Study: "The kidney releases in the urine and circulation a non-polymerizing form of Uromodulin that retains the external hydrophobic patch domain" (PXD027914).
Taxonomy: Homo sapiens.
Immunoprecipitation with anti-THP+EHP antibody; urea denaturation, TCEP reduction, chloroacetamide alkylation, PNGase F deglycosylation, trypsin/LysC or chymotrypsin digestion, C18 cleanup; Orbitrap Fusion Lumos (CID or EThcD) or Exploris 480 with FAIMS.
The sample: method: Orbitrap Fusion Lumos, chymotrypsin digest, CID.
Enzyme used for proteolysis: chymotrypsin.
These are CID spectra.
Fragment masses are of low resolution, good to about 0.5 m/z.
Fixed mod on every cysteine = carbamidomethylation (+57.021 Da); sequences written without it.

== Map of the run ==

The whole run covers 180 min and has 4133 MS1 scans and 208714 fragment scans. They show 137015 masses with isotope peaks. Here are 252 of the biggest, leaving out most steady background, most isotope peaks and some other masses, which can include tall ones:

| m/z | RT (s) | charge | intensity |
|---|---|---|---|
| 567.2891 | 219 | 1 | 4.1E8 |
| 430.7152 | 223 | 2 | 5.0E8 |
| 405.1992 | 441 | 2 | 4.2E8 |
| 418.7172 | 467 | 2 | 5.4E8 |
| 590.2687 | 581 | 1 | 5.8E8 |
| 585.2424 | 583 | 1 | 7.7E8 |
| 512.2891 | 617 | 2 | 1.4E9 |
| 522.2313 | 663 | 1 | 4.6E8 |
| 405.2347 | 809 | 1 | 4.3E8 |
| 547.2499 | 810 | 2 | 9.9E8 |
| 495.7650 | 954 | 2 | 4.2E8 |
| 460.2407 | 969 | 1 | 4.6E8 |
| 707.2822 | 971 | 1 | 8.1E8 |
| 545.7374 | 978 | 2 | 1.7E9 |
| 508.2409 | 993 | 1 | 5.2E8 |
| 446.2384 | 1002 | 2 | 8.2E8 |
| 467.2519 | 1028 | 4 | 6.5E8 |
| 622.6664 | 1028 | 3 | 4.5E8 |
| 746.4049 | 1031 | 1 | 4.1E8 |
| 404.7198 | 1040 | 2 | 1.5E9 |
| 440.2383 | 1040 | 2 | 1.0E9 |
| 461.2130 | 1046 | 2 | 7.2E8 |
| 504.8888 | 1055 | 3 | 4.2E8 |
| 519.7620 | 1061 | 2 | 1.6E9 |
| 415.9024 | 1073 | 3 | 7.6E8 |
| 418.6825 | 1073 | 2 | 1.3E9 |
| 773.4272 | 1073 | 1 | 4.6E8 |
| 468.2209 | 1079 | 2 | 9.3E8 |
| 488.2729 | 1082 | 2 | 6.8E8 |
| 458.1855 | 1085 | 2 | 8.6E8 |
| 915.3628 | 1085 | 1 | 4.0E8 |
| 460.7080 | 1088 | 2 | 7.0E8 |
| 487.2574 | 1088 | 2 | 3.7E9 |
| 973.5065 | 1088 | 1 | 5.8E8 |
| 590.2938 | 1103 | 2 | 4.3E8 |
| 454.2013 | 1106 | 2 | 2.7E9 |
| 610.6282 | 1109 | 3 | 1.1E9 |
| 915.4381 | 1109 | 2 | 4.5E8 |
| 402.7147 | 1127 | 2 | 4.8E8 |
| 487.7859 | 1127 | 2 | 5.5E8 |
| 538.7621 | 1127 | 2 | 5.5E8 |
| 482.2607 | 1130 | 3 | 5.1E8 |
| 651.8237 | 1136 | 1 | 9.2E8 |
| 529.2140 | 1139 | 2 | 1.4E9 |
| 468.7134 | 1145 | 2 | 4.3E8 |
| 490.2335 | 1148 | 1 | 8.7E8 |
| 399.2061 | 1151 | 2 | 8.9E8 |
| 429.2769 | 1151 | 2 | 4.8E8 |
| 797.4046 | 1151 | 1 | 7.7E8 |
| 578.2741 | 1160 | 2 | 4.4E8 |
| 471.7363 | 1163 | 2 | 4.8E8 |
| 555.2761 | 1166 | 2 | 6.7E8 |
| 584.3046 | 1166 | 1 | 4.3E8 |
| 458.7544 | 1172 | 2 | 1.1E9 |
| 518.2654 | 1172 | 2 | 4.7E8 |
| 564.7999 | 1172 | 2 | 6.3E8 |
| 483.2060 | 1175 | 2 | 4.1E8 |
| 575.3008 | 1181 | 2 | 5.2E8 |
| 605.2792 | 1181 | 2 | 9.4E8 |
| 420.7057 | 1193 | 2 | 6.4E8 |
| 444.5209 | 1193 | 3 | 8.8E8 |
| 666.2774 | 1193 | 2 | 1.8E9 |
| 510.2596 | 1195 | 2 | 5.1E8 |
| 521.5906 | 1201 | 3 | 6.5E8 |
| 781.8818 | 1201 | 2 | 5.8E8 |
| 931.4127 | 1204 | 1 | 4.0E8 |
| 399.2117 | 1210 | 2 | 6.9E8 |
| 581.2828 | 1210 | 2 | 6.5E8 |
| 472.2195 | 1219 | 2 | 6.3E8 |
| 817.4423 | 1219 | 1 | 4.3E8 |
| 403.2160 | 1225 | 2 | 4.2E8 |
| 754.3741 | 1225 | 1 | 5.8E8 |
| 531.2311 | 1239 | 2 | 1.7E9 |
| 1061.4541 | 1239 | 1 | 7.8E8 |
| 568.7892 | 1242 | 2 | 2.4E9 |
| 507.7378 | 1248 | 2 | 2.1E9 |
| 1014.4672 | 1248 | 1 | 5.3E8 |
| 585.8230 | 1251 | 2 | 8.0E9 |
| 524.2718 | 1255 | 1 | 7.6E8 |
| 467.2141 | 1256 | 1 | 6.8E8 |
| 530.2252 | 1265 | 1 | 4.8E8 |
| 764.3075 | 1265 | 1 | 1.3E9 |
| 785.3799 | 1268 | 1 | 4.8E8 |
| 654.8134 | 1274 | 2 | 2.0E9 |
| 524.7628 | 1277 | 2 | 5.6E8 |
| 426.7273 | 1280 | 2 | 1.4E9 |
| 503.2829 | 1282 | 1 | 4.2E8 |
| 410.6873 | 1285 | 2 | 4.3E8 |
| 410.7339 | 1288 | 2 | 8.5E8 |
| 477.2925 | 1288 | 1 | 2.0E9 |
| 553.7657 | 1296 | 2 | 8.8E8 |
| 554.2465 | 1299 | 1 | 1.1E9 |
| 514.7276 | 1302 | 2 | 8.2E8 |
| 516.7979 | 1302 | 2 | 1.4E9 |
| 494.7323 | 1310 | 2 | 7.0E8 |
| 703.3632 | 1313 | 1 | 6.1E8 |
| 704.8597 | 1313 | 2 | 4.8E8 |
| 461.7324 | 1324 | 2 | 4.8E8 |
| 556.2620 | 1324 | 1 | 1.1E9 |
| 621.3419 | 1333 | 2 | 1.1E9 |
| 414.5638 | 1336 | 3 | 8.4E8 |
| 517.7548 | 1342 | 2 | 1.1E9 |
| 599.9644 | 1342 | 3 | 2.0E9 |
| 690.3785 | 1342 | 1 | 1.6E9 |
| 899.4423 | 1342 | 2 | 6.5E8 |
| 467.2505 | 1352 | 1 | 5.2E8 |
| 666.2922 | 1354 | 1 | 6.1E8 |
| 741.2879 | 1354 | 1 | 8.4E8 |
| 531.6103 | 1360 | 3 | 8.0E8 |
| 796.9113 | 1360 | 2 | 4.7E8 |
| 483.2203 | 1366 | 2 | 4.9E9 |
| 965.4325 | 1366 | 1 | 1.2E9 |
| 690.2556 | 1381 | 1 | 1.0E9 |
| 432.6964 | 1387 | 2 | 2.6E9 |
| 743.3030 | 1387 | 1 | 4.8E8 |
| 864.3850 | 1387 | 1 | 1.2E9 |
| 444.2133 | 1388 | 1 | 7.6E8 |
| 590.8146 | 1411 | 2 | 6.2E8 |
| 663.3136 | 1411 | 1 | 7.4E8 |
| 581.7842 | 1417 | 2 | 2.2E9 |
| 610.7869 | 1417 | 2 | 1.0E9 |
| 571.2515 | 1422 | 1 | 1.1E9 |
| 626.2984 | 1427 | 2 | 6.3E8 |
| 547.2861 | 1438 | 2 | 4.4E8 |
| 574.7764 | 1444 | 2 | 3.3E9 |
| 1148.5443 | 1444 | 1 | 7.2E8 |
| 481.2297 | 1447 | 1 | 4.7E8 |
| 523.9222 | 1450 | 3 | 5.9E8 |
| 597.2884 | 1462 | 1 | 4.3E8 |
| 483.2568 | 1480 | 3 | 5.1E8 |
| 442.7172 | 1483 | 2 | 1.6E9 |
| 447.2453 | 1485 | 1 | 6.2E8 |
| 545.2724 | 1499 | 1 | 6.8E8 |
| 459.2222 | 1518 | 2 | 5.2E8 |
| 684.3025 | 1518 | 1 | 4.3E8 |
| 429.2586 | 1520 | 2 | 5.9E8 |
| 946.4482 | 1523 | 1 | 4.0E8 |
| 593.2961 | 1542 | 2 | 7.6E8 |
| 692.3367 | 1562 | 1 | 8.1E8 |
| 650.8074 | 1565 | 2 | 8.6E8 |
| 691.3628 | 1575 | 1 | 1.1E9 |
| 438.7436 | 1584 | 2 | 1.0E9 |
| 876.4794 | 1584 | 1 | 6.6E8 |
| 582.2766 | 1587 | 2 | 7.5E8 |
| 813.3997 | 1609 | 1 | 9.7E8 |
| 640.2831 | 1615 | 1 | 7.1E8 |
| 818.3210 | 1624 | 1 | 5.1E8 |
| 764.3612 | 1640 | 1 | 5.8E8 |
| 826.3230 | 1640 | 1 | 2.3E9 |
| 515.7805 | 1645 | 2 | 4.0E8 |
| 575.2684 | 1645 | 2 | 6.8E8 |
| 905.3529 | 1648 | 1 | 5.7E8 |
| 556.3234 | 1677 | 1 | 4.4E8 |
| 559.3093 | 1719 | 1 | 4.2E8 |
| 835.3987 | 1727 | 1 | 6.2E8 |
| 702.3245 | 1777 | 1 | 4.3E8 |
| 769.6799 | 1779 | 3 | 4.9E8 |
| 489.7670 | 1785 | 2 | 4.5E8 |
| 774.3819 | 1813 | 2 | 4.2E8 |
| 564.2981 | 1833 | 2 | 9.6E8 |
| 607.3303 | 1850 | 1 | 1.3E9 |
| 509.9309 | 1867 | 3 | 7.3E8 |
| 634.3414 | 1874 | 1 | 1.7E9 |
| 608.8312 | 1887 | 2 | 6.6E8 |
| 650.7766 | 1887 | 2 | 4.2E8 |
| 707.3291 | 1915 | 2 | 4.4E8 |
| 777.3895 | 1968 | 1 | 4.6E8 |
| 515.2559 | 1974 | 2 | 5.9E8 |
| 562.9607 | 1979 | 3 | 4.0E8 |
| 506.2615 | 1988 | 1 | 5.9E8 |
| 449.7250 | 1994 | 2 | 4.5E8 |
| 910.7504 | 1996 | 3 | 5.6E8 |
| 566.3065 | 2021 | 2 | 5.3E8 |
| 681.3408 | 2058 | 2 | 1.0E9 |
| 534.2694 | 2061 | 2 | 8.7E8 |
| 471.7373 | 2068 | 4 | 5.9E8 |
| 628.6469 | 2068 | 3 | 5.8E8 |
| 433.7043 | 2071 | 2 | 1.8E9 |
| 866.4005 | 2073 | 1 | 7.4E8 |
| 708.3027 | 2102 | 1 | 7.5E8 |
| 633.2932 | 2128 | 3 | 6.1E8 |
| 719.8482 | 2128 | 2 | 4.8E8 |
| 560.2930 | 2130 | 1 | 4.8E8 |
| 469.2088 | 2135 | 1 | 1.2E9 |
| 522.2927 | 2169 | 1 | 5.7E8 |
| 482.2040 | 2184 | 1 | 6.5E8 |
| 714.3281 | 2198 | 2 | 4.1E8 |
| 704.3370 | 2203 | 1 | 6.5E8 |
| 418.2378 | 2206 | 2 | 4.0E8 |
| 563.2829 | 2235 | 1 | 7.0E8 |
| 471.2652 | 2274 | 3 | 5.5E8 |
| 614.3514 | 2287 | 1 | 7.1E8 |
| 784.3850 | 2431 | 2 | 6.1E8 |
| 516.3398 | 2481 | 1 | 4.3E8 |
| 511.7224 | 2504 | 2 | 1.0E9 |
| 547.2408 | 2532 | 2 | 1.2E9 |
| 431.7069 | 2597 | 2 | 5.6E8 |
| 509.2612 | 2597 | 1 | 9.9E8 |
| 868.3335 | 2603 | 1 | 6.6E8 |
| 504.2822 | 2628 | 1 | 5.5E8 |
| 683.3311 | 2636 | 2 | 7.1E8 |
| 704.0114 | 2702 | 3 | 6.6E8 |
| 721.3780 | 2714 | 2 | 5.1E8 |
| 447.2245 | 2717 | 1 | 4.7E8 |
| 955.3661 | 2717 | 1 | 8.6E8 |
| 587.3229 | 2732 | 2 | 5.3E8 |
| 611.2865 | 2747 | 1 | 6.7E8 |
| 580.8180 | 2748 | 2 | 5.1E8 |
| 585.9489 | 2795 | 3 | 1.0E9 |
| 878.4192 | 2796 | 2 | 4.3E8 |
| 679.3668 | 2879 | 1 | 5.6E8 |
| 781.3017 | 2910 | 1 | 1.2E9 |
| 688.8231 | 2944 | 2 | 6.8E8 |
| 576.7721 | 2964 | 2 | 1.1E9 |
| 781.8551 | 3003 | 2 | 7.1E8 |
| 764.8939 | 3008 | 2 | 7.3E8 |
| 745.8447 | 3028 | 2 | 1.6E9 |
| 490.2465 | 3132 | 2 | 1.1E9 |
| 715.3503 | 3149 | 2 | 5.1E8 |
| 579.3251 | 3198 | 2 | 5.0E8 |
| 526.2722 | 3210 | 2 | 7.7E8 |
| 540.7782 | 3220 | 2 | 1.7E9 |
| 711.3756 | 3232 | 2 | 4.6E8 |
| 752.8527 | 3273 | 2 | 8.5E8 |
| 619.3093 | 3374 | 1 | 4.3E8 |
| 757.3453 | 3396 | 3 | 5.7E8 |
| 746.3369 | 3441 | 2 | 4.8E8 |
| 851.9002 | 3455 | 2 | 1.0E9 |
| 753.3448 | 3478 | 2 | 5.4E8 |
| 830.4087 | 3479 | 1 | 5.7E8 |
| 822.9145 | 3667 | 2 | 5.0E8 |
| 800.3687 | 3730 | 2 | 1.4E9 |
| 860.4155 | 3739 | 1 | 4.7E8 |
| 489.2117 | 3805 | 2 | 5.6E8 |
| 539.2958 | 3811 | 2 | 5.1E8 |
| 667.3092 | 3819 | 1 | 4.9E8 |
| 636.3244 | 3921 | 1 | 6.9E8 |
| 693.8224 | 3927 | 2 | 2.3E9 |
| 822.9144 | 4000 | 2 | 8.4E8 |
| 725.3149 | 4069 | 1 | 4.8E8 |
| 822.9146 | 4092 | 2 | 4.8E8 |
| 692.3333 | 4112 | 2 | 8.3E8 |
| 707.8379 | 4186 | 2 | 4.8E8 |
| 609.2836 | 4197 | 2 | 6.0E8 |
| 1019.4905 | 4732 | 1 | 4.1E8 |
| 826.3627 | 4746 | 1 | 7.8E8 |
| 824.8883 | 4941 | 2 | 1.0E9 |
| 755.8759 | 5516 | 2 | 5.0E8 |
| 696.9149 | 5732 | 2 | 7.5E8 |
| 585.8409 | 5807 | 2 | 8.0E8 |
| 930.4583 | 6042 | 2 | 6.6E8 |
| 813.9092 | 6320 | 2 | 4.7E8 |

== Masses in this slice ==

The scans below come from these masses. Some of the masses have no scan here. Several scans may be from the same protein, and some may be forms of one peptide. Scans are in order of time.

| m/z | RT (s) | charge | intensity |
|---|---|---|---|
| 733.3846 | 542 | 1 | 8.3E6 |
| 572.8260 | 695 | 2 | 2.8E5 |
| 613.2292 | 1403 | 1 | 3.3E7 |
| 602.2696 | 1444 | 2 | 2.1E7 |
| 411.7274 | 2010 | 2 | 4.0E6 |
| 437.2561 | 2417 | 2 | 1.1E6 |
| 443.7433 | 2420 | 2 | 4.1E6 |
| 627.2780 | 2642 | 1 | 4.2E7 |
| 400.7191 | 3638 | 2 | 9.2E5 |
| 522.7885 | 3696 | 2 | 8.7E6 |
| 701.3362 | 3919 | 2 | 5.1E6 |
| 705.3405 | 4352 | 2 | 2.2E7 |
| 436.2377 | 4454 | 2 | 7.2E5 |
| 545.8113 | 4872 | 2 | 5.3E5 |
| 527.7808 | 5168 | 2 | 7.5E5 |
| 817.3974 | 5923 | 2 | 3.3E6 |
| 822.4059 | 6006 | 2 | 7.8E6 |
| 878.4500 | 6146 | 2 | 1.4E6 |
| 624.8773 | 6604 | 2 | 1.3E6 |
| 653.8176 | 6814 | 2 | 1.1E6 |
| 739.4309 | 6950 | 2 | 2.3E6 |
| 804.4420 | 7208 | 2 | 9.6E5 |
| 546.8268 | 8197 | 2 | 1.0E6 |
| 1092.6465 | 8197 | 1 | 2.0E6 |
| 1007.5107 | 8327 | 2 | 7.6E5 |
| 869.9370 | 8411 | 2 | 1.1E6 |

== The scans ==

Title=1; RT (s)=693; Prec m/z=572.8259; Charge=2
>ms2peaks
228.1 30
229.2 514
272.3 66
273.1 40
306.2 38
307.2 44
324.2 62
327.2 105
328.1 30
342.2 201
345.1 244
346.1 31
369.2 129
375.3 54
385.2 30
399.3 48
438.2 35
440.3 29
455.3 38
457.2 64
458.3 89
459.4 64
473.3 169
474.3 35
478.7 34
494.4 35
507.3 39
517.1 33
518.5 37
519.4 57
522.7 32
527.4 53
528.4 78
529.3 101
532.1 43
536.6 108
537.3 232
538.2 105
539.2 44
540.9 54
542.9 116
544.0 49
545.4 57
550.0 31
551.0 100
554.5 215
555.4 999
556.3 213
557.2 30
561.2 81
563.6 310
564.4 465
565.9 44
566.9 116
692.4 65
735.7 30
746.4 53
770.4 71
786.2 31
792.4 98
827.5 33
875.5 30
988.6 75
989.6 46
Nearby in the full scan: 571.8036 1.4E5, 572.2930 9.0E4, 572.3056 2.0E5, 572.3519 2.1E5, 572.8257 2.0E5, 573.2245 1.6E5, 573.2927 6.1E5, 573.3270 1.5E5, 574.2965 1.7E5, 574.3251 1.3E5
Peptide: RIEKNELSR - toss-up
From: Leucine-rich repeat-containing protein 15 (LRRC15, Q8TF66), if the peptide is right
Annotation: y(3) (375.3); y(6) (746.4); y(7) (875.5); y(8) (988.6); b(3) (399.3); b(4) (527.4); b(6) (770.4); p-H2O++ (563.6); y(8) 13C (989.6)

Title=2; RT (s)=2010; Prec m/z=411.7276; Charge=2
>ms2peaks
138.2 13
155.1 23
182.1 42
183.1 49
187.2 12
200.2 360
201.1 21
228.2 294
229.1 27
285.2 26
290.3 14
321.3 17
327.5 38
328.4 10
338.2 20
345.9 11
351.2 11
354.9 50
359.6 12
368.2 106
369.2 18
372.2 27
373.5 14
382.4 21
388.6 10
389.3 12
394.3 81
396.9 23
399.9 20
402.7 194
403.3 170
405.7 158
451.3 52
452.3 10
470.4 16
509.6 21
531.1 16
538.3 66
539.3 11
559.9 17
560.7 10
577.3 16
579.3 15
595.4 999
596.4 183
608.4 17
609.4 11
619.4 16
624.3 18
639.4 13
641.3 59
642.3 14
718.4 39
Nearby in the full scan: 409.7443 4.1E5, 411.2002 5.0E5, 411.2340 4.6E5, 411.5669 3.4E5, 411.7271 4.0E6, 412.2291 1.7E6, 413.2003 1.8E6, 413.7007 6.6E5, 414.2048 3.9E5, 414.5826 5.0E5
Peptide: NLGSLRY - near certain
From: Leucine-rich repeat-containing protein 15 (LRRC15, Q8TF66)
Annotation: y(1) (182.1); y(3) (451.3); y(4) (538.3); y(5) (595.4); y(6)++ (354.9); b(2) (228.2); b(3) (285.2); b(4) (372.2); b(6) (641.3); a(2) (200.2); p-H2O++ (402.7); y(3) 13C (452.3); y(4) 13C (539.3); y(5) 13C (596.4); b(6) 13C (642.3)

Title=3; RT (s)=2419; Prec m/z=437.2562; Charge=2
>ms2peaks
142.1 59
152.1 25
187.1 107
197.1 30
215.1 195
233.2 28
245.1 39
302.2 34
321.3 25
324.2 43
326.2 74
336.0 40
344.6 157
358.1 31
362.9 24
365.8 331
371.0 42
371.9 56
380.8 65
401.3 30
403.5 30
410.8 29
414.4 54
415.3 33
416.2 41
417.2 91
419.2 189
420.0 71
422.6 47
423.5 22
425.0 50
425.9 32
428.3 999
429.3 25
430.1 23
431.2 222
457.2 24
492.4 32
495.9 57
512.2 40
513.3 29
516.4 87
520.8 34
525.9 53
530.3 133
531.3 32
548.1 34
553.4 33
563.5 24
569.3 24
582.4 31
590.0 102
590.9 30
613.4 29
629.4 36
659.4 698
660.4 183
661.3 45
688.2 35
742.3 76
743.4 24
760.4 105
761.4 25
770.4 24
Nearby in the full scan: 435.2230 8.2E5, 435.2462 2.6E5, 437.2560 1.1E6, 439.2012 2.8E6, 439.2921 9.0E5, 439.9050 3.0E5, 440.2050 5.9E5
Peptide: LTELREL - near certain
From: Leucine-rich repeat-containing protein 15 (LRRC15, Q8TF66)
Annotation: y(3) (417.2); y(4) (530.3); y(5) (659.4); y(6) (760.4); b(2) (215.1); b(4) (457.2); b(5) (613.4); b(2)-H2O (197.1); b(3)-H2O (326.2); a(2) (187.1); p-H2O++ (428.3); y(4) 13C (531.3); y(5) 13C (660.4); y(6) 13C (761.4)

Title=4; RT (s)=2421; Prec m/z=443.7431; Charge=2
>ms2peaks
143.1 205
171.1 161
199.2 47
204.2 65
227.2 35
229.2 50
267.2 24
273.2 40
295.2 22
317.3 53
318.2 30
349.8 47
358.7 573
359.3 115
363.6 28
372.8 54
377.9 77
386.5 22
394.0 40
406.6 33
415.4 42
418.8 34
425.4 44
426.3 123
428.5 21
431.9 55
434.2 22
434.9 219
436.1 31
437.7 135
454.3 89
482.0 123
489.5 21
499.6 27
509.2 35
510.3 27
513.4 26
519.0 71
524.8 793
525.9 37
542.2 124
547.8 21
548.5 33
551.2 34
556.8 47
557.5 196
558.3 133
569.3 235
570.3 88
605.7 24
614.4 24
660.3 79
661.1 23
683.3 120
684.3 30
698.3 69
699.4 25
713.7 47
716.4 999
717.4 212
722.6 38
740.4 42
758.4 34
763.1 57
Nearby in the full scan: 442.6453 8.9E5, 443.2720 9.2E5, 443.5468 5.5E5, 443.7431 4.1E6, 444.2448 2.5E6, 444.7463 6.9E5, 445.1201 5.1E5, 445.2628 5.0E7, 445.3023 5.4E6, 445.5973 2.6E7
Peptide: GIFDHLGK - near certain
From: Leucine-rich repeat-containing protein 15 (LRRC15, Q8TF66)
Annotation: y(2) (204.2); y(3) (317.3); y(4) (454.3); y(5) (569.3); y(6) (716.4); y(6)++ (358.7); b(2) (171.1); b(3) (318.2); b(6) (683.3); b(7) (740.4); a(2) (143.1); p-H2O++ (434.9); b(6) 13C (684.3); y(6) 13C (717.4)

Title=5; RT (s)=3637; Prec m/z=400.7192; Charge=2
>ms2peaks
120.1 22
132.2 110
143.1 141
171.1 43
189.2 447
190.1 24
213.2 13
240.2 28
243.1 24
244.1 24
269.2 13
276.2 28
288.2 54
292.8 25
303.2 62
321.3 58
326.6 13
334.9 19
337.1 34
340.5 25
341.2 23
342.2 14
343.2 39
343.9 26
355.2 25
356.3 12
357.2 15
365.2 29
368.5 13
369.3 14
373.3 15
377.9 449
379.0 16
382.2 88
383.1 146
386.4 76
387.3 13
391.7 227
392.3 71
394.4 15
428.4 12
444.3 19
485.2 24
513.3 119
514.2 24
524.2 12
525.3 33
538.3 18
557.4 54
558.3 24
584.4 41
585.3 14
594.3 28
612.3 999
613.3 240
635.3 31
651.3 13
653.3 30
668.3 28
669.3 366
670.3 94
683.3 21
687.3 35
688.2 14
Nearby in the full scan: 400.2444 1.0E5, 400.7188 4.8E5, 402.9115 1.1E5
Peptide: FDHLVGL - near certain
From: Leucine-rich repeat-containing protein 15 (LRRC15, Q8TF66)
Annotation: y(1) (132.2); y(2) (189.2); y(3) (288.2); y(6) (653.3); b(4) (513.3); b(5) (612.3); b(6) (669.3); y(2)-H2O (171.1); y(6)-H2O (635.3); b(3)-H2O (382.2); b(3)-NH3 (383.1); b(5)-H2O (594.3); a(5) (584.4); p-H2O++ (391.7); b(4) 13C (514.2); b(5) 13C (613.3); b(6) 13C (670.3)

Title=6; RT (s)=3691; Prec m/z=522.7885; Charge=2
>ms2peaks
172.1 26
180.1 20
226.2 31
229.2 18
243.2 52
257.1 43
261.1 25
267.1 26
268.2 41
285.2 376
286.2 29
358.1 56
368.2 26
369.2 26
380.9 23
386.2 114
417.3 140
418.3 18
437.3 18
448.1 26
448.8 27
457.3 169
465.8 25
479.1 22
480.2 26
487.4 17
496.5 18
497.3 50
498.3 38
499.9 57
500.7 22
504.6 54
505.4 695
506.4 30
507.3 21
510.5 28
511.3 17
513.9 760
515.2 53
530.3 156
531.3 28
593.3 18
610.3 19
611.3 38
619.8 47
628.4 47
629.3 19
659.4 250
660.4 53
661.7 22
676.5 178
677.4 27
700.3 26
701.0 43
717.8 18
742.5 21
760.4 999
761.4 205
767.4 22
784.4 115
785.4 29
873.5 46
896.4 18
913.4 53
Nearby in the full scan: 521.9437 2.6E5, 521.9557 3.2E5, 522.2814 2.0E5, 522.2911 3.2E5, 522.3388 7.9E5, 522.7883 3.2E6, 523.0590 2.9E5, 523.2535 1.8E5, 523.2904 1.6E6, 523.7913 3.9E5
Relative to scan 3, this peptide measures about 171.06 Da heavier. Shared peaks include that scan's y(3), y(4), y(5) and y(6). Moved by the same mass: scan 3's b(2) to 386.2 (b(4) here), b(4) to 628.4 (b(6) here), b(5) to 784.4 (b(7) here).
Peptide: NGLTELREL - near certain
From: Leucine-rich repeat-containing protein 15 (LRRC15, Q8TF66)
Annotation: y(2) (261.1); y(3) (417.3); y(4) (530.3); y(5) (659.4); y(6) (760.4); y(7) (873.5); y(8)++ (465.8); b(2) (172.1); b(3) (285.2); b(4) (386.2); b(5) (515.2); b(6) (628.4); b(7) (784.4); b(8) (913.4); y(2)-H2O (243.2); y(6)-H2O (742.5); b(3)-H2O (267.1); b(3)-NH3 (268.2); b(4)-H2O (368.2); b(4)-NH3 (369.2); b(5)-H2O (497.3); b(6)-H2O (610.3); b(6)-NH3 (611.3); b(7)-NH3 (767.4); b(8)-NH3 (896.4); a(3) (257.1); p-H2O++ (513.9); y(3) 13C (418.3); y(4) 13C (531.3); b(6) 13C (629.3); y(5) 13C (660.4); y(6) 13C (761.4); b(7) 13C (785.4)

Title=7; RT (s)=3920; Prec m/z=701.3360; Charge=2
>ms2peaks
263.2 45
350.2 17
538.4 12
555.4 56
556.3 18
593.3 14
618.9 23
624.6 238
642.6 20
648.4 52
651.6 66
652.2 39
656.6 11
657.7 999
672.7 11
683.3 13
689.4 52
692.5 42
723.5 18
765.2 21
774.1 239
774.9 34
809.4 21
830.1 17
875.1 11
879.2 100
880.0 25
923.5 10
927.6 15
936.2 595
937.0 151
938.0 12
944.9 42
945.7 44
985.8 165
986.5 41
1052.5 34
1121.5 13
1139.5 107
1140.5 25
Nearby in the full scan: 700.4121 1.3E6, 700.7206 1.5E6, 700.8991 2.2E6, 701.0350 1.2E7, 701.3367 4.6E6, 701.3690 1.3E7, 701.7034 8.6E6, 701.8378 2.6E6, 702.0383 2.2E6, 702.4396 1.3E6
Peptide: NTHITELNESPF - near certain
From: Leucine-rich repeat-containing protein 15 (LRRC15, Q8TF66)
Annotation: y(2) (263.2); y(3) (350.2); y(5) (593.3); y(8) (936.2); b(7) (809.4); b(8) (923.5); b(9) (1052.5); b(10) (1139.5); b(11)++ (618.9); y(6)-NH3 (689.4); b(10)-H2O (1121.5); p-H2O++ (692.5); b(10) 13C (1140.5)

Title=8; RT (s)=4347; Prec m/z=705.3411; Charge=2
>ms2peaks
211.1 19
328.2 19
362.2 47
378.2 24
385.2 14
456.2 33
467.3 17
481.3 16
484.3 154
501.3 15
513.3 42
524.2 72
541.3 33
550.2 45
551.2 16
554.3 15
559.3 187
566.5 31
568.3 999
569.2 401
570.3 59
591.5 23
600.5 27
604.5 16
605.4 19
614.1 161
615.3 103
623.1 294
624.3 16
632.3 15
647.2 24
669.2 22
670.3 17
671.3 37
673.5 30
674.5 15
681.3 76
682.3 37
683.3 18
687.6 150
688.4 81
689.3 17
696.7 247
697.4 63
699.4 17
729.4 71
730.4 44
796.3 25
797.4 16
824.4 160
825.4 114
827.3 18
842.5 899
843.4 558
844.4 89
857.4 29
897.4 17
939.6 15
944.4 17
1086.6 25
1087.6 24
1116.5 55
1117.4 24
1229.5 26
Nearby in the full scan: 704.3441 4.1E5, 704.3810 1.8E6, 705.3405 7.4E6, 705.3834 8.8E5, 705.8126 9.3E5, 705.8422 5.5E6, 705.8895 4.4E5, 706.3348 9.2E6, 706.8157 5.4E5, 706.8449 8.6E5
Peptide: ENRLTDIPM[+15.9949]GTF - near certain
From: Leucine-rich repeat-containing protein 15 (LRRC15, Q8TF66)
Annotation: y(5) (568.3); y(6) (681.3); y(7) (796.3); b(4) (513.3); b(6) (729.4); b(7) (842.5); b(9) (1086.6); b(11)++ (623.1); y(5)-H2O (550.2); b(7)-H2O (824.4); b(5) or b(11)-H2O++ (614.1); p-H2O++ (696.7); y(5)-H2O 13C (551.2); y(5) 13C (569.2); y(6) 13C (682.3); b(6) 13C (730.4); y(7) 13C (797.4); b(7) 13C (843.4)

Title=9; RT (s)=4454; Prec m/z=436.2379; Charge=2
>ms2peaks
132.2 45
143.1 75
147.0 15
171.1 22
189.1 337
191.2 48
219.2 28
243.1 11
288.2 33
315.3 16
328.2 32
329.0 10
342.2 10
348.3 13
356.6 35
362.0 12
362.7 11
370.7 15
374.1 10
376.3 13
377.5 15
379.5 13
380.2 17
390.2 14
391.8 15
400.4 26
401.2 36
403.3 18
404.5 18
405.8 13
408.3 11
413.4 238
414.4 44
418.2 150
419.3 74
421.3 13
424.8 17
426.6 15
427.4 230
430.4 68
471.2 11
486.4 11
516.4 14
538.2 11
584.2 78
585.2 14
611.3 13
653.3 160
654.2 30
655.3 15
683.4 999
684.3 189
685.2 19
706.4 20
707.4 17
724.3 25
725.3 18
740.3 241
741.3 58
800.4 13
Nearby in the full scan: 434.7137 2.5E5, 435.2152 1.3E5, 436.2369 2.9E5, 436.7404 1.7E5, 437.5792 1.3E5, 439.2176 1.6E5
Relative to scan 5, the neutral mass is about 71.04 Da heavier. The peaks in common include scan 5's y(1), y(2), y(3) and y(6). Shifted by that mass: that scan's b(4) to 584.2 (b(5) here), b(5) to 683.4 (b(6) here), b(6) to 740.3 (b(7) here).
Peptide: AFDHLVGL - near certain
From: Leucine-rich repeat-containing protein 15 (LRRC15, Q8TF66)
Annotation: y(1) (132.2); y(2) (189.1); y(3) (288.2); y(6) (653.3); b(2) (219.2); b(5) (584.2); b(6) (683.4); b(7) (740.3); y(2)-H2O (171.1); a(2) (191.2); p-H2O++ (427.4); b(5) 13C (585.2); y(6) 13C (654.2); b(6) 13C (684.3); b(7) 13C (741.3)

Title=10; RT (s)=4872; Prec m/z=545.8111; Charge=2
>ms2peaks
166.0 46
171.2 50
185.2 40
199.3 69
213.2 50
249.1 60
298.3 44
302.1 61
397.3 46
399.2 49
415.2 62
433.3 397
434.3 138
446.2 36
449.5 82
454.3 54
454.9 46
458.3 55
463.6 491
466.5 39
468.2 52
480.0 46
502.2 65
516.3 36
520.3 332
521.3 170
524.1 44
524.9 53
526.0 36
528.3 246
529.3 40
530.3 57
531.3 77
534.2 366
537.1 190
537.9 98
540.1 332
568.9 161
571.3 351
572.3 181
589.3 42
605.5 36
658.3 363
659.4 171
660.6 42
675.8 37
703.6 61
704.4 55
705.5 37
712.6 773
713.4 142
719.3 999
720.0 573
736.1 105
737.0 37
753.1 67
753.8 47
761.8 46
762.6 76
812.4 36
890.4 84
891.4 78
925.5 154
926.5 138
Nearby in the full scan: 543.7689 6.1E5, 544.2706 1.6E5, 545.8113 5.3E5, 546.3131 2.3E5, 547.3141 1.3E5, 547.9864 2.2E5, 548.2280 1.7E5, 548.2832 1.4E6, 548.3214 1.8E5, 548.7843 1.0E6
Peptide: SLKELSPGIF - near certain
From: Leucine-rich repeat-containing protein 15 (LRRC15, Q8TF66)
Annotation: y(1) (166.0); y(4) (433.3); y(5) (520.3); y(8) (890.4); b(4) (458.3); b(5) (571.3); b(6) (658.3); b(8) (812.4); b(9) (925.5); y(4)-H2O (415.2); p-H2O++ (537.1); y(4) 13C (434.3); b(6) 13C (659.4)

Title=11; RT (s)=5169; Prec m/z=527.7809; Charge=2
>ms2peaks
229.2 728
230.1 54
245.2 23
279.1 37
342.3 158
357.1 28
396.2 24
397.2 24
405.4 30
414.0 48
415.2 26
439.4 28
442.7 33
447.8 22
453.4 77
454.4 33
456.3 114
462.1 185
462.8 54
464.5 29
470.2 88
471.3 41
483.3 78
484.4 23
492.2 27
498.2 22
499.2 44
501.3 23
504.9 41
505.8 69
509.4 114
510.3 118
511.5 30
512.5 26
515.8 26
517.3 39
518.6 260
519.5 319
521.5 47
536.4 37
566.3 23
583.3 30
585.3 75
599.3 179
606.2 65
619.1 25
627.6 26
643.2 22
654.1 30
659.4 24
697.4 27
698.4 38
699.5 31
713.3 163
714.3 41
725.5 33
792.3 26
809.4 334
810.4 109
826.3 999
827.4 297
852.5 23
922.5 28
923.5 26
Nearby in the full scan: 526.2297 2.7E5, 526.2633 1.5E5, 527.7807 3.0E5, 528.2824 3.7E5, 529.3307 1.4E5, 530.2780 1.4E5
Peptide: NNQLENLPL - near certain
From: Leucine-rich repeat-containing protein 15 (LRRC15, Q8TF66)
Annotation: y(2) (229.2); y(3) (342.3); y(4) (456.3); y(5) (585.3); y(6) (698.4); b(3) (357.1); b(4) (470.2); b(5) (599.3); b(6) (713.3); y(8)-H2O (922.5); b(7)-NH3 (809.4); y(7) or b(7) (826.3); p-H2O++ (518.6); b(6) 13C (714.3); b(7)-NH3 13C (810.4)

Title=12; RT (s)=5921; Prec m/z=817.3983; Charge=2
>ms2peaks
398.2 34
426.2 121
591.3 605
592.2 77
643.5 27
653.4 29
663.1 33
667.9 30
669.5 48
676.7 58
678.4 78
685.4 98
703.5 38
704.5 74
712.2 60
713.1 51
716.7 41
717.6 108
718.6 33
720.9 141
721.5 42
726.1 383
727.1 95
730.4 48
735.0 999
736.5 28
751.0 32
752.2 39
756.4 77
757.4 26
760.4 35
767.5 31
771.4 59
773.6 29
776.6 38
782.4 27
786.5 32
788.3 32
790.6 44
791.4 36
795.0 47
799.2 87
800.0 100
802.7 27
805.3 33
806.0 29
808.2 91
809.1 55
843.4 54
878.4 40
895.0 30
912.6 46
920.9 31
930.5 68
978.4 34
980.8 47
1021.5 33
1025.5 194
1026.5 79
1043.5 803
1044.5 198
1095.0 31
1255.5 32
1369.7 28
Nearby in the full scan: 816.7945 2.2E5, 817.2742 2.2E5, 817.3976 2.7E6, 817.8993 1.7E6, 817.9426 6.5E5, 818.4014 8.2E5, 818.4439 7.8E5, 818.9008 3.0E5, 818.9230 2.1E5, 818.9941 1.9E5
Peptide: LYDNHISSLPDNVF - near certain
From: Leucine-rich repeat-containing protein 15 (LRRC15, Q8TF66)
Annotation: y(5) (591.3); y(6) (704.5); y(8) (878.4); b(6) (756.4); b(7) (843.4); b(8) (930.5); b(9) (1043.5); b(11) (1255.5); b(12) (1369.7); b(12)++ (685.4); b(13)++ (735.0); b(9)-H2O (1025.5); b(13)-H2O++ (726.1); p-H2O++ (808.2); y(5) 13C (592.2); b(6) 13C (757.4); b(9) 13C (1044.5)

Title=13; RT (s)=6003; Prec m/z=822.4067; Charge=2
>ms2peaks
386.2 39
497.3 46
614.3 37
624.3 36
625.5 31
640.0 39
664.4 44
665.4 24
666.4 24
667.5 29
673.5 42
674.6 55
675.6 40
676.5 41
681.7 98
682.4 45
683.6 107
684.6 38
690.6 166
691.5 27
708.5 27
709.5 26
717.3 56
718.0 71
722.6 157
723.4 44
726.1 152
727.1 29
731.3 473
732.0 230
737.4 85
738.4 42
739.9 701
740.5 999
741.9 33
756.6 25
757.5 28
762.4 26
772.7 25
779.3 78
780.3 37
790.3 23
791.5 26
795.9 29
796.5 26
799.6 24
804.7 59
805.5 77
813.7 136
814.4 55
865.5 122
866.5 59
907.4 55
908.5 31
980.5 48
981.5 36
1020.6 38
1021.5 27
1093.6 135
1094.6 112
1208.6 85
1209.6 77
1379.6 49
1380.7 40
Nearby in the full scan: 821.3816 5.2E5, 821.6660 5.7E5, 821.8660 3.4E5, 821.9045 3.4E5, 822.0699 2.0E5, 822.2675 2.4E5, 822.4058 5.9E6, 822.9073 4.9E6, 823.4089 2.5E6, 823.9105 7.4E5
Peptide: SLHTNALQDLDGNVF - near certain
From: Leucine-rich repeat-containing protein 15 (LRRC15, Q8TF66)
Annotation: y(6) (664.4); y(7) (779.3); y(8) (907.4); y(9) (1020.6); y(13)++ (722.6); b(6) (624.3); b(7) (737.4); b(8) (865.5); b(9) (980.5); b(10) (1093.6); b(11) (1208.6); b(13) (1379.6); b(13)++ (690.6); b(14)++ (739.9); y(7)-NH3 (762.4); p-H2O++ (813.7); y(6) 13C (665.4); b(7) 13C (738.4); y(7) 13C (780.3); b(8) 13C (866.5); y(8) 13C (908.5); b(9) 13C (981.5); y(9) 13C (1021.5); b(10) 13C (1094.6); b(11) 13C (1209.6); b(13) 13C (1380.7)

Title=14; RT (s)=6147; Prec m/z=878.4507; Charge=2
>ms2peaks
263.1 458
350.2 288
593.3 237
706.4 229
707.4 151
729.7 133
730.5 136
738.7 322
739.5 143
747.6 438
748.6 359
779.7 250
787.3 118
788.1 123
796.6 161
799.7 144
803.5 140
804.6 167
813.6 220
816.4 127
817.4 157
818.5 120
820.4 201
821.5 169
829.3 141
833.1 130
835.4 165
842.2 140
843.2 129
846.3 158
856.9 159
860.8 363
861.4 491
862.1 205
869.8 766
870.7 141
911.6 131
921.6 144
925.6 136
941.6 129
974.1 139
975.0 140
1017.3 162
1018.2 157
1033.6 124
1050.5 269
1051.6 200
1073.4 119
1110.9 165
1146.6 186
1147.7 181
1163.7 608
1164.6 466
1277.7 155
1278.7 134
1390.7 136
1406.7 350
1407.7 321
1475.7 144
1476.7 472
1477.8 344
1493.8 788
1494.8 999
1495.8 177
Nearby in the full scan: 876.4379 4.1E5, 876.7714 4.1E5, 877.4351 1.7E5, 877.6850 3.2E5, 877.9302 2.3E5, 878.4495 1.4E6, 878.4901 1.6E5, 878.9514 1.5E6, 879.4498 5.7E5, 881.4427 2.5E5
Against scan 7, the neutral mass is about 354.23 Da heavier. The peaks in common include that scan's y(2), y(3) and y(5). Shifted by that mass: that scan's b(7) to 1163.7 (b(10) here), b(8) to 1277.7 (b(11) here), b(9) to 1406.7 (b(12) here), b(10) to 1493.8 (b(13) here).
Peptide: QILNTHITELNESPF - near certain
From: Leucine-rich repeat-containing protein 15 (LRRC15, Q8TF66)
Annotation: y(2) (263.1); y(3) (350.2); y(5) (593.3); y(6) (706.4); y(7) (835.4); b(6) (707.4); b(7) (820.4); b(8) (921.6); b(9) (1050.5); b(10) (1163.7); b(11) (1277.7); b(12) (1406.7); b(13) (1493.8); b(13)++ (747.6); y(7)-H2O (817.4); b(7)-NH3 (803.5); b(9)-NH3 (1033.6); b(10)-NH3 (1146.6); b(13)-H2O (1475.7); b(13)-NH3 (1476.7); p-H2O++ (869.8); b(9) 13C (1051.6); b(10) 13C (1164.6); b(11) 13C (1278.7); b(12) 13C (1407.7); b(13)-NH3 13C (1477.8)

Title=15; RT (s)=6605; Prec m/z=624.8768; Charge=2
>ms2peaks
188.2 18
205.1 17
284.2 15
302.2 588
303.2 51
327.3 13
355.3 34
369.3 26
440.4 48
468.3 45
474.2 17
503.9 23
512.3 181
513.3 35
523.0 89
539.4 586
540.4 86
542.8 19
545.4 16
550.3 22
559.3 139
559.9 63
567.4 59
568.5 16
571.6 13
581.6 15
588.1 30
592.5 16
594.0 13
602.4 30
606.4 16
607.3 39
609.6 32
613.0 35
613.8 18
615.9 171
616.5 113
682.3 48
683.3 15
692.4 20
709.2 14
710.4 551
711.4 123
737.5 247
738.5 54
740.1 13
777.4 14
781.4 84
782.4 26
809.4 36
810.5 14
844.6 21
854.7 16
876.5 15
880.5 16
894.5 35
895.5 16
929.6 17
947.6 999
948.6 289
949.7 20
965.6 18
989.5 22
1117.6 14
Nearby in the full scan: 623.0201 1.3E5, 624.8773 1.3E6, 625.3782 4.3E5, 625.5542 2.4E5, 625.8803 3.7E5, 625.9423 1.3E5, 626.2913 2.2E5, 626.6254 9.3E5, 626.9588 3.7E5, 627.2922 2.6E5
Peptide: RIVAVPTPLPW - near certain
From: Leucine-rich repeat-containing protein 15 (LRRC15, Q8TF66)
Annotation: y(1) (205.1); y(2) (302.2); y(4) (512.3); y(6) (710.4); y(7) (809.4); b(3) (369.3); b(4) (440.4); b(5) (539.4); b(7) (737.5); b(9) (947.6); b(10)++ (523.0); p-H2O++ (615.9); y(4) 13C (513.3); b(5) 13C (540.4); y(6) 13C (711.4); b(7) 13C (738.5); y(7) 13C (810.5); b(9) 13C (948.6)

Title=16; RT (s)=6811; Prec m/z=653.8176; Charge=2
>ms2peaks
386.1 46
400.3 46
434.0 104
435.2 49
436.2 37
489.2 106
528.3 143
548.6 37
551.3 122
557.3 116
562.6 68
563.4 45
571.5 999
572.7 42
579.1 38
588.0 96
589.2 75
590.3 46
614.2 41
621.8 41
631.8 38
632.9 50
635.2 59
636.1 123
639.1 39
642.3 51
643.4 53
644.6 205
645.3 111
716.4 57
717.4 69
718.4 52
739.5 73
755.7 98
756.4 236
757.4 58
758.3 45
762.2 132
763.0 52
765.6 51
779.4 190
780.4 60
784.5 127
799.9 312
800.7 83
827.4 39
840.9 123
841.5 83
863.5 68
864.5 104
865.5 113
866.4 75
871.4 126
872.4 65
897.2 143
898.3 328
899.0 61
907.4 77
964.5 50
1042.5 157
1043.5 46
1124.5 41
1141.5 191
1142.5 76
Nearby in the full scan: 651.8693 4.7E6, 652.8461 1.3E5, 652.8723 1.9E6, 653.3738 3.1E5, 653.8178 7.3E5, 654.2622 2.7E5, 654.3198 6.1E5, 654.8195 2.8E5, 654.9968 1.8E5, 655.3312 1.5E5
Relative to scan 13, the neutral mass is about 337.18 Da lighter. Shared peaks include that scan's y(7) and y(8). Shifted by that mass: scan 13's b(7) to 400.3 (b(4) here), b(8) to 528.3 (b(5) here), b(9) to 643.4 (b(6) here), b(10) to 756.4 (b(7) here), b(11) to 871.4 (b(8) here).
Peptide: TNALQDLDGNVF - near certain
From: Leucine-rich repeat-containing protein 15 (LRRC15, Q8TF66)
Annotation: y(4) (436.2); y(5) (551.3); y(7) (779.4); y(8) (907.4); b(4) (400.3); b(5) (528.3); b(6) (643.4); b(7) (756.4); b(8) (871.4); b(10) (1042.5); b(11) (1141.5); b(7)-NH3 (739.5); b(11)-NH3 (1124.5); b(7) 13C (757.4); y(7) 13C (780.4); b(8) 13C (872.4); b(10) 13C (1043.5); b(11) 13C (1142.5)

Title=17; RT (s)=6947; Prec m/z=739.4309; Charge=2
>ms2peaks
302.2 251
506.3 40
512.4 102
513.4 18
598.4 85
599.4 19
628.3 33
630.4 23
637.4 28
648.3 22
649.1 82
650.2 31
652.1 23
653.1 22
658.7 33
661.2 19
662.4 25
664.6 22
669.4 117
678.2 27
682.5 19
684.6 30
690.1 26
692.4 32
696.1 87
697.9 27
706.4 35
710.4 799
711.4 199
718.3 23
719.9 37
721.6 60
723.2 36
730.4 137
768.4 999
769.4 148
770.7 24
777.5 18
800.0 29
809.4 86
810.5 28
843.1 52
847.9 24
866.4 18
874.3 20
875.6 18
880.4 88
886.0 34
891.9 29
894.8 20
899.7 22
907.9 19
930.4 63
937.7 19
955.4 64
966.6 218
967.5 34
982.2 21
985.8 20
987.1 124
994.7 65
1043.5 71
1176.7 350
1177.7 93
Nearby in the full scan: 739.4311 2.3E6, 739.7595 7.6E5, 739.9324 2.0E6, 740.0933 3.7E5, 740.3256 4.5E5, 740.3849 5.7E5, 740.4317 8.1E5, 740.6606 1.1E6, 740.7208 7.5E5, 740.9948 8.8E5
Compared with scan 15, the neutral mass is about 229.11 Da heavier. Shared peaks include scan 15's y(2), y(4), y(6) and y(7). Moved by the same mass: scan 15's b(3) to 598.4 (b(6) here), b(4) to 669.4 (b(7) here), b(5) to 768.4 (b(8) here), b(7) to 966.6 (b(10) here), b(9) to 1176.7 (b(12) here).
Peptide: TGARIVAVPTPLPW - very likely
From: Leucine-rich repeat-containing protein 15 (LRRC15, Q8TF66)
Annotation: y(2) (302.2); y(4) (512.4); y(6) (710.4); y(7) (809.4); y(8) (880.4); b(6) (598.4); b(7) (669.4); b(8) (768.4); b(10) (966.6); b(12) (1176.7); y(6)-H2O (692.4); p-H2O++ (730.4); y(4) 13C (513.4); b(6) 13C (599.4); y(6) 13C (711.4); b(8) 13C (769.4); y(7) 13C (810.5); b(10) 13C (967.5); b(12) 13C (1177.7)

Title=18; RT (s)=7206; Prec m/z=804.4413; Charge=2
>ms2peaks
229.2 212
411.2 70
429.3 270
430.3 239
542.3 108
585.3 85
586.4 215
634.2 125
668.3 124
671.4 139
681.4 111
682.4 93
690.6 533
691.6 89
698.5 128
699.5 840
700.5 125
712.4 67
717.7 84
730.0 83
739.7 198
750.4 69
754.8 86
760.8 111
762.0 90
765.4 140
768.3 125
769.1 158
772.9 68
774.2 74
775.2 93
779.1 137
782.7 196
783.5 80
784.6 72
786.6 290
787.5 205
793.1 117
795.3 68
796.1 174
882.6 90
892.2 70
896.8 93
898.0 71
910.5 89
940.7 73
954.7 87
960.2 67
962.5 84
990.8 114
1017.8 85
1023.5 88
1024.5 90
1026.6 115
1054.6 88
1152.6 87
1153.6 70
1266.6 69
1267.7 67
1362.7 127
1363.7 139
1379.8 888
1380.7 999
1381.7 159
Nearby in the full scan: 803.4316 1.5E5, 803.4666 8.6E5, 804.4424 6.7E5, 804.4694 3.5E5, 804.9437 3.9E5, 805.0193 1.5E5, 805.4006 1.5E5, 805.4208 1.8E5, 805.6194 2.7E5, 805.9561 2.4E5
Relative to scan 11, this peptide measures about 553.32 Da heavier. Shared peaks include scan 11's y(2), y(5) and y(6). Shifted by that mass: that scan's b(3) to 910.5 (b(8) here), b(4) to 1023.5 (b(9) here), b(5) to 1152.6 (b(10) here), b(6) to 1266.6 (b(11) here).
Peptide: AIQLQNNQLENLPL - near certain
From: Leucine-rich repeat-containing protein 15 (LRRC15, Q8TF66)
Annotation: y(2) (229.2); y(5) (585.3); y(6) (698.5); y(8) (940.7); y(9) (1054.6); b(6) (668.3); b(8) (910.5); b(9) (1023.5); b(10) (1152.6); b(11) (1266.6); b(12) (1379.8); y(6)-NH3 (681.4); b(7)-NH3 (765.4); b(12)-NH3 (1362.7); b(10) 13C (1153.6); b(11) 13C (1267.7)

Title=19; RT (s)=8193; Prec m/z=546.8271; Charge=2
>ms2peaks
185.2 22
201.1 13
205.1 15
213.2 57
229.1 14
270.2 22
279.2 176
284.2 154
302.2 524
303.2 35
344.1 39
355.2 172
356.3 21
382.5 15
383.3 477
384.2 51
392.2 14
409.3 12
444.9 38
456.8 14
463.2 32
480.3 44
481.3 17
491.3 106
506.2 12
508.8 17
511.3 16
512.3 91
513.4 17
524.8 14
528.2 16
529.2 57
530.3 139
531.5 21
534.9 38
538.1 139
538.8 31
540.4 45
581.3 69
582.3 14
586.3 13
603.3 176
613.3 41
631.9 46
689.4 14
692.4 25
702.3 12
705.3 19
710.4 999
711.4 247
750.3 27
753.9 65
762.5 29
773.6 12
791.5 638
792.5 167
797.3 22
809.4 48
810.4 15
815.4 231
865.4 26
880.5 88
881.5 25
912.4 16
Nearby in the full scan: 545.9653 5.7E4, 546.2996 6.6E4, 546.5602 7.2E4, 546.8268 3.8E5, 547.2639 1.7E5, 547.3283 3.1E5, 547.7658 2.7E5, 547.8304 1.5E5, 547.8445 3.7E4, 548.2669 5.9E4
Against scan 15, this peptide measures about 156.10 Da lighter. Recurring here: scan 15's y(2), y(4), y(6) and y(7). Shifted by that mass: scan 15's b(3) to 213.2 (b(2) here), b(4) to 284.2 (b(3) here), b(5) to 383.3 (b(4) here), b(7) to 581.3 (b(6) here), b(9) to 791.5 (b(8) here).
Peptide: IVAVPTPLPW - near certain
From: Leucine-rich repeat-containing protein 15 (LRRC15, Q8TF66)
Annotation: y(2) (302.2); y(4) (512.3); y(5) (613.3); y(6) (710.4); y(7) (809.4); y(8) (880.5); b(2) (213.2); b(3) (284.2); b(4) (383.3); b(5) (480.3); b(6) (581.3); b(8) (791.5); y(6)-H2O (692.4); a(2) (185.2); a(4) (355.2); p-H2O++ (538.1); b(4) 13C (384.2); b(5) 13C (481.3); y(4) 13C (513.4); b(6) 13C (582.3); y(6) 13C (711.4); b(8) 13C (792.5); y(7) 13C (810.4); y(8) 13C (881.5)

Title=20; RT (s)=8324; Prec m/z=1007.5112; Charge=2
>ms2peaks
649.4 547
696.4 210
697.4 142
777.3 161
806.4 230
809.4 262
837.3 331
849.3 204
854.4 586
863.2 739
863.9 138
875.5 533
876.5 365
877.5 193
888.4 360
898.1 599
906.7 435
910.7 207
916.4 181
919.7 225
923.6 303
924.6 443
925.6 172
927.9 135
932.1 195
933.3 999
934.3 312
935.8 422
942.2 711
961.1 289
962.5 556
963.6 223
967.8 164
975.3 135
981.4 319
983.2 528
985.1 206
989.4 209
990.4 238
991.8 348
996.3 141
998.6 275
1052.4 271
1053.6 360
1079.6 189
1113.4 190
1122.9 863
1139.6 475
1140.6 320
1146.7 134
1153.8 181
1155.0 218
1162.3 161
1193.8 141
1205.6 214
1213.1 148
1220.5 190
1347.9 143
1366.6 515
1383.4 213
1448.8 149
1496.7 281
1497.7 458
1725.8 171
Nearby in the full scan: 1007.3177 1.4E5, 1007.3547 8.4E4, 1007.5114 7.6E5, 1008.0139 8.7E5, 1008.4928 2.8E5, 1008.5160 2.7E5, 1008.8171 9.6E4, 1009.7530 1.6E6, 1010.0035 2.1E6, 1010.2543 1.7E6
Compared with scan 7, the neutral mass is about 612.35 Da heavier. The peaks in common include that scan's b(7), b(8), b(9) and b(10). Shifted by that mass: that scan's y(2) to 875.5 (y(8) here), y(3) to 962.5 (y(9) here), y(5) to 1205.6 (y(11) here).
Peptide: NTHITELNESPFLN[+0.9840]ISAL - very likely
From: Leucine-rich repeat-containing protein 15 (LRRC15, Q8TF66)
Annotation: y(8) (875.5); y(9) (962.5); y(11) (1205.6); b(6) (696.4); b(7) (809.4); b(8) (923.6); b(9) (1052.4); b(10) (1139.6); b(13) (1496.7); b(14)++ (806.4); b(15)++ (863.2); b(17)++ (942.2); p-H2O++ (998.6); y(8) 13C (876.5); y(9) 13C (963.6); b(10) 13C (1140.6)

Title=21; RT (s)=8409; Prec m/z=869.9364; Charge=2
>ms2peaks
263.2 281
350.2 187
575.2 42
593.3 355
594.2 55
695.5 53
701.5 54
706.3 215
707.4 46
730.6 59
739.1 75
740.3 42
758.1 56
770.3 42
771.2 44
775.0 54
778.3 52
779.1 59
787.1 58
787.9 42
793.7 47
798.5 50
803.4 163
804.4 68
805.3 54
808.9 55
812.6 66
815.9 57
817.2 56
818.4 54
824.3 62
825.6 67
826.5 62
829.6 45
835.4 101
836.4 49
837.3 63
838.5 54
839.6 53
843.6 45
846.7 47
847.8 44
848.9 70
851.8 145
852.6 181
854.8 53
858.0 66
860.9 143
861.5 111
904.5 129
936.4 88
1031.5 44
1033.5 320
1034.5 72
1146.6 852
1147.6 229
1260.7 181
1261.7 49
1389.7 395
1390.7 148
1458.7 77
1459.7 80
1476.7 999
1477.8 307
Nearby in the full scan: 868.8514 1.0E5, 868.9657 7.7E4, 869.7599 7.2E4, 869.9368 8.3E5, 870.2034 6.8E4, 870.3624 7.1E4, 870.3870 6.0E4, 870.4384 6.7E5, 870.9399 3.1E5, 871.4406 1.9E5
Compared with scan 14, the neutral mass is about 17.03 Da lighter. The peaks in common include scan 14's y(2), y(3), y(5), y(6) and y(7). Moved by the same mass: scan 14's b(7) to 803.4, b(8) to 904.5, b(9) to 1033.5, b(10) to 1146.6, b(11) to 1260.7.
Peptide: [-17.0265]-QILNTHITELNESPF - near certain
From: Leucine-rich repeat-containing protein 15 (LRRC15, Q8TF66)
Annotation: y(2) (263.2); y(3) (350.2); y(5) (593.3); y(6) (706.3); y(7) (835.4); y(8) (936.4); y(12)++ (701.5); y(13)++ (758.1); b(7) (803.4); b(8) (904.5); b(9) (1033.5); b(10) (1146.6); b(11) (1260.7); b(12) (1389.7); b(13) (1476.7); y(5)-H2O (575.2); y(9)-H2O (1031.5); b(13)-H2O (1458.7); b(13)-NH3 (1459.7); p-H2O++ (860.9); y(5) 13C (594.2); y(6) 13C (707.4); b(7) 13C (804.4); y(7) 13C (836.4); b(9) 13C (1034.5); b(10) 13C (1147.6); b(11) 13C (1261.7); b(12) 13C (1390.7); b(13) 13C (1477.8)

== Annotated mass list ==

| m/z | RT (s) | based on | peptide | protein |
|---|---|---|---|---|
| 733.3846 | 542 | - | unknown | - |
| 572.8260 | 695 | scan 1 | RIEKNELSR (uncertain) | LRRC15, if the peptide is right |
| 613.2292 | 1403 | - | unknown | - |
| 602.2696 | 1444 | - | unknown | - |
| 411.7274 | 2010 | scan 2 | NLGSLRY | LRRC15 |
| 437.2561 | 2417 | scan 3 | LTELREL | LRRC15 |
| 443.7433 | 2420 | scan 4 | GIFDHLGK | LRRC15 |
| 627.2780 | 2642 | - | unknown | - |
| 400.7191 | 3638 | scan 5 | FDHLVGL | LRRC15 |
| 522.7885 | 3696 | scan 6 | NGLTELREL | LRRC15 |
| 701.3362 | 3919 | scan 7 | NTHITELNESPF | LRRC15 |
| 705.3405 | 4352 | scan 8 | ENRLTDIPM[+15.9949]GTF | LRRC15 |
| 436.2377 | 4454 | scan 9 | AFDHLVGL | LRRC15 |
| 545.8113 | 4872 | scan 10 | SLKELSPGIF | LRRC15 |
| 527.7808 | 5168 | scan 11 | NNQLENLPL | LRRC15 |
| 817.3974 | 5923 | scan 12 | LYDNHISSLPDNVF | LRRC15 |
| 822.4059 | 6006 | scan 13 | SLHTNALQDLDGNVF | LRRC15 |
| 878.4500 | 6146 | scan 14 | QILNTHITELNESPF | LRRC15 |
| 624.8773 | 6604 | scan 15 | RIVAVPTPLPW | LRRC15 |
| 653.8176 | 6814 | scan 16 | TNALQDLDGNVF | LRRC15 |
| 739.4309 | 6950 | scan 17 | TGARIVAVPTPLPW | LRRC15 |
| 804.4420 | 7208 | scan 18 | AIQLQNNQLENLPL | LRRC15 |
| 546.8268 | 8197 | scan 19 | IVAVPTPLPW | LRRC15 |
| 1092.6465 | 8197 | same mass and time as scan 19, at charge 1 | IVAVPTPLPW | LRRC15 |
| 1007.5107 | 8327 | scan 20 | NTHITELNESPFLN[+0.9840]ISAL | LRRC15 |
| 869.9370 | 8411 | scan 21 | [-17.0265]-QILNTHITELNESPF | LRRC15 |

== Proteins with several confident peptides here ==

- Scans 2, 3, 4, 5, 6, 7, 8, 9, 10, 11, 12, 13, 14, 15, 16, 17, 18, 19, 20 and 21: 19 peptides of Leucine-rich repeat-containing protein 15 (LRRC15, Q8TF66). These scans cover residues 40-53, 59-79, 99-105, 168-175, 206-217, 280-289, 300-313, 338-361 and 393-414 of its 581 residues. Scan 1 may belong here too.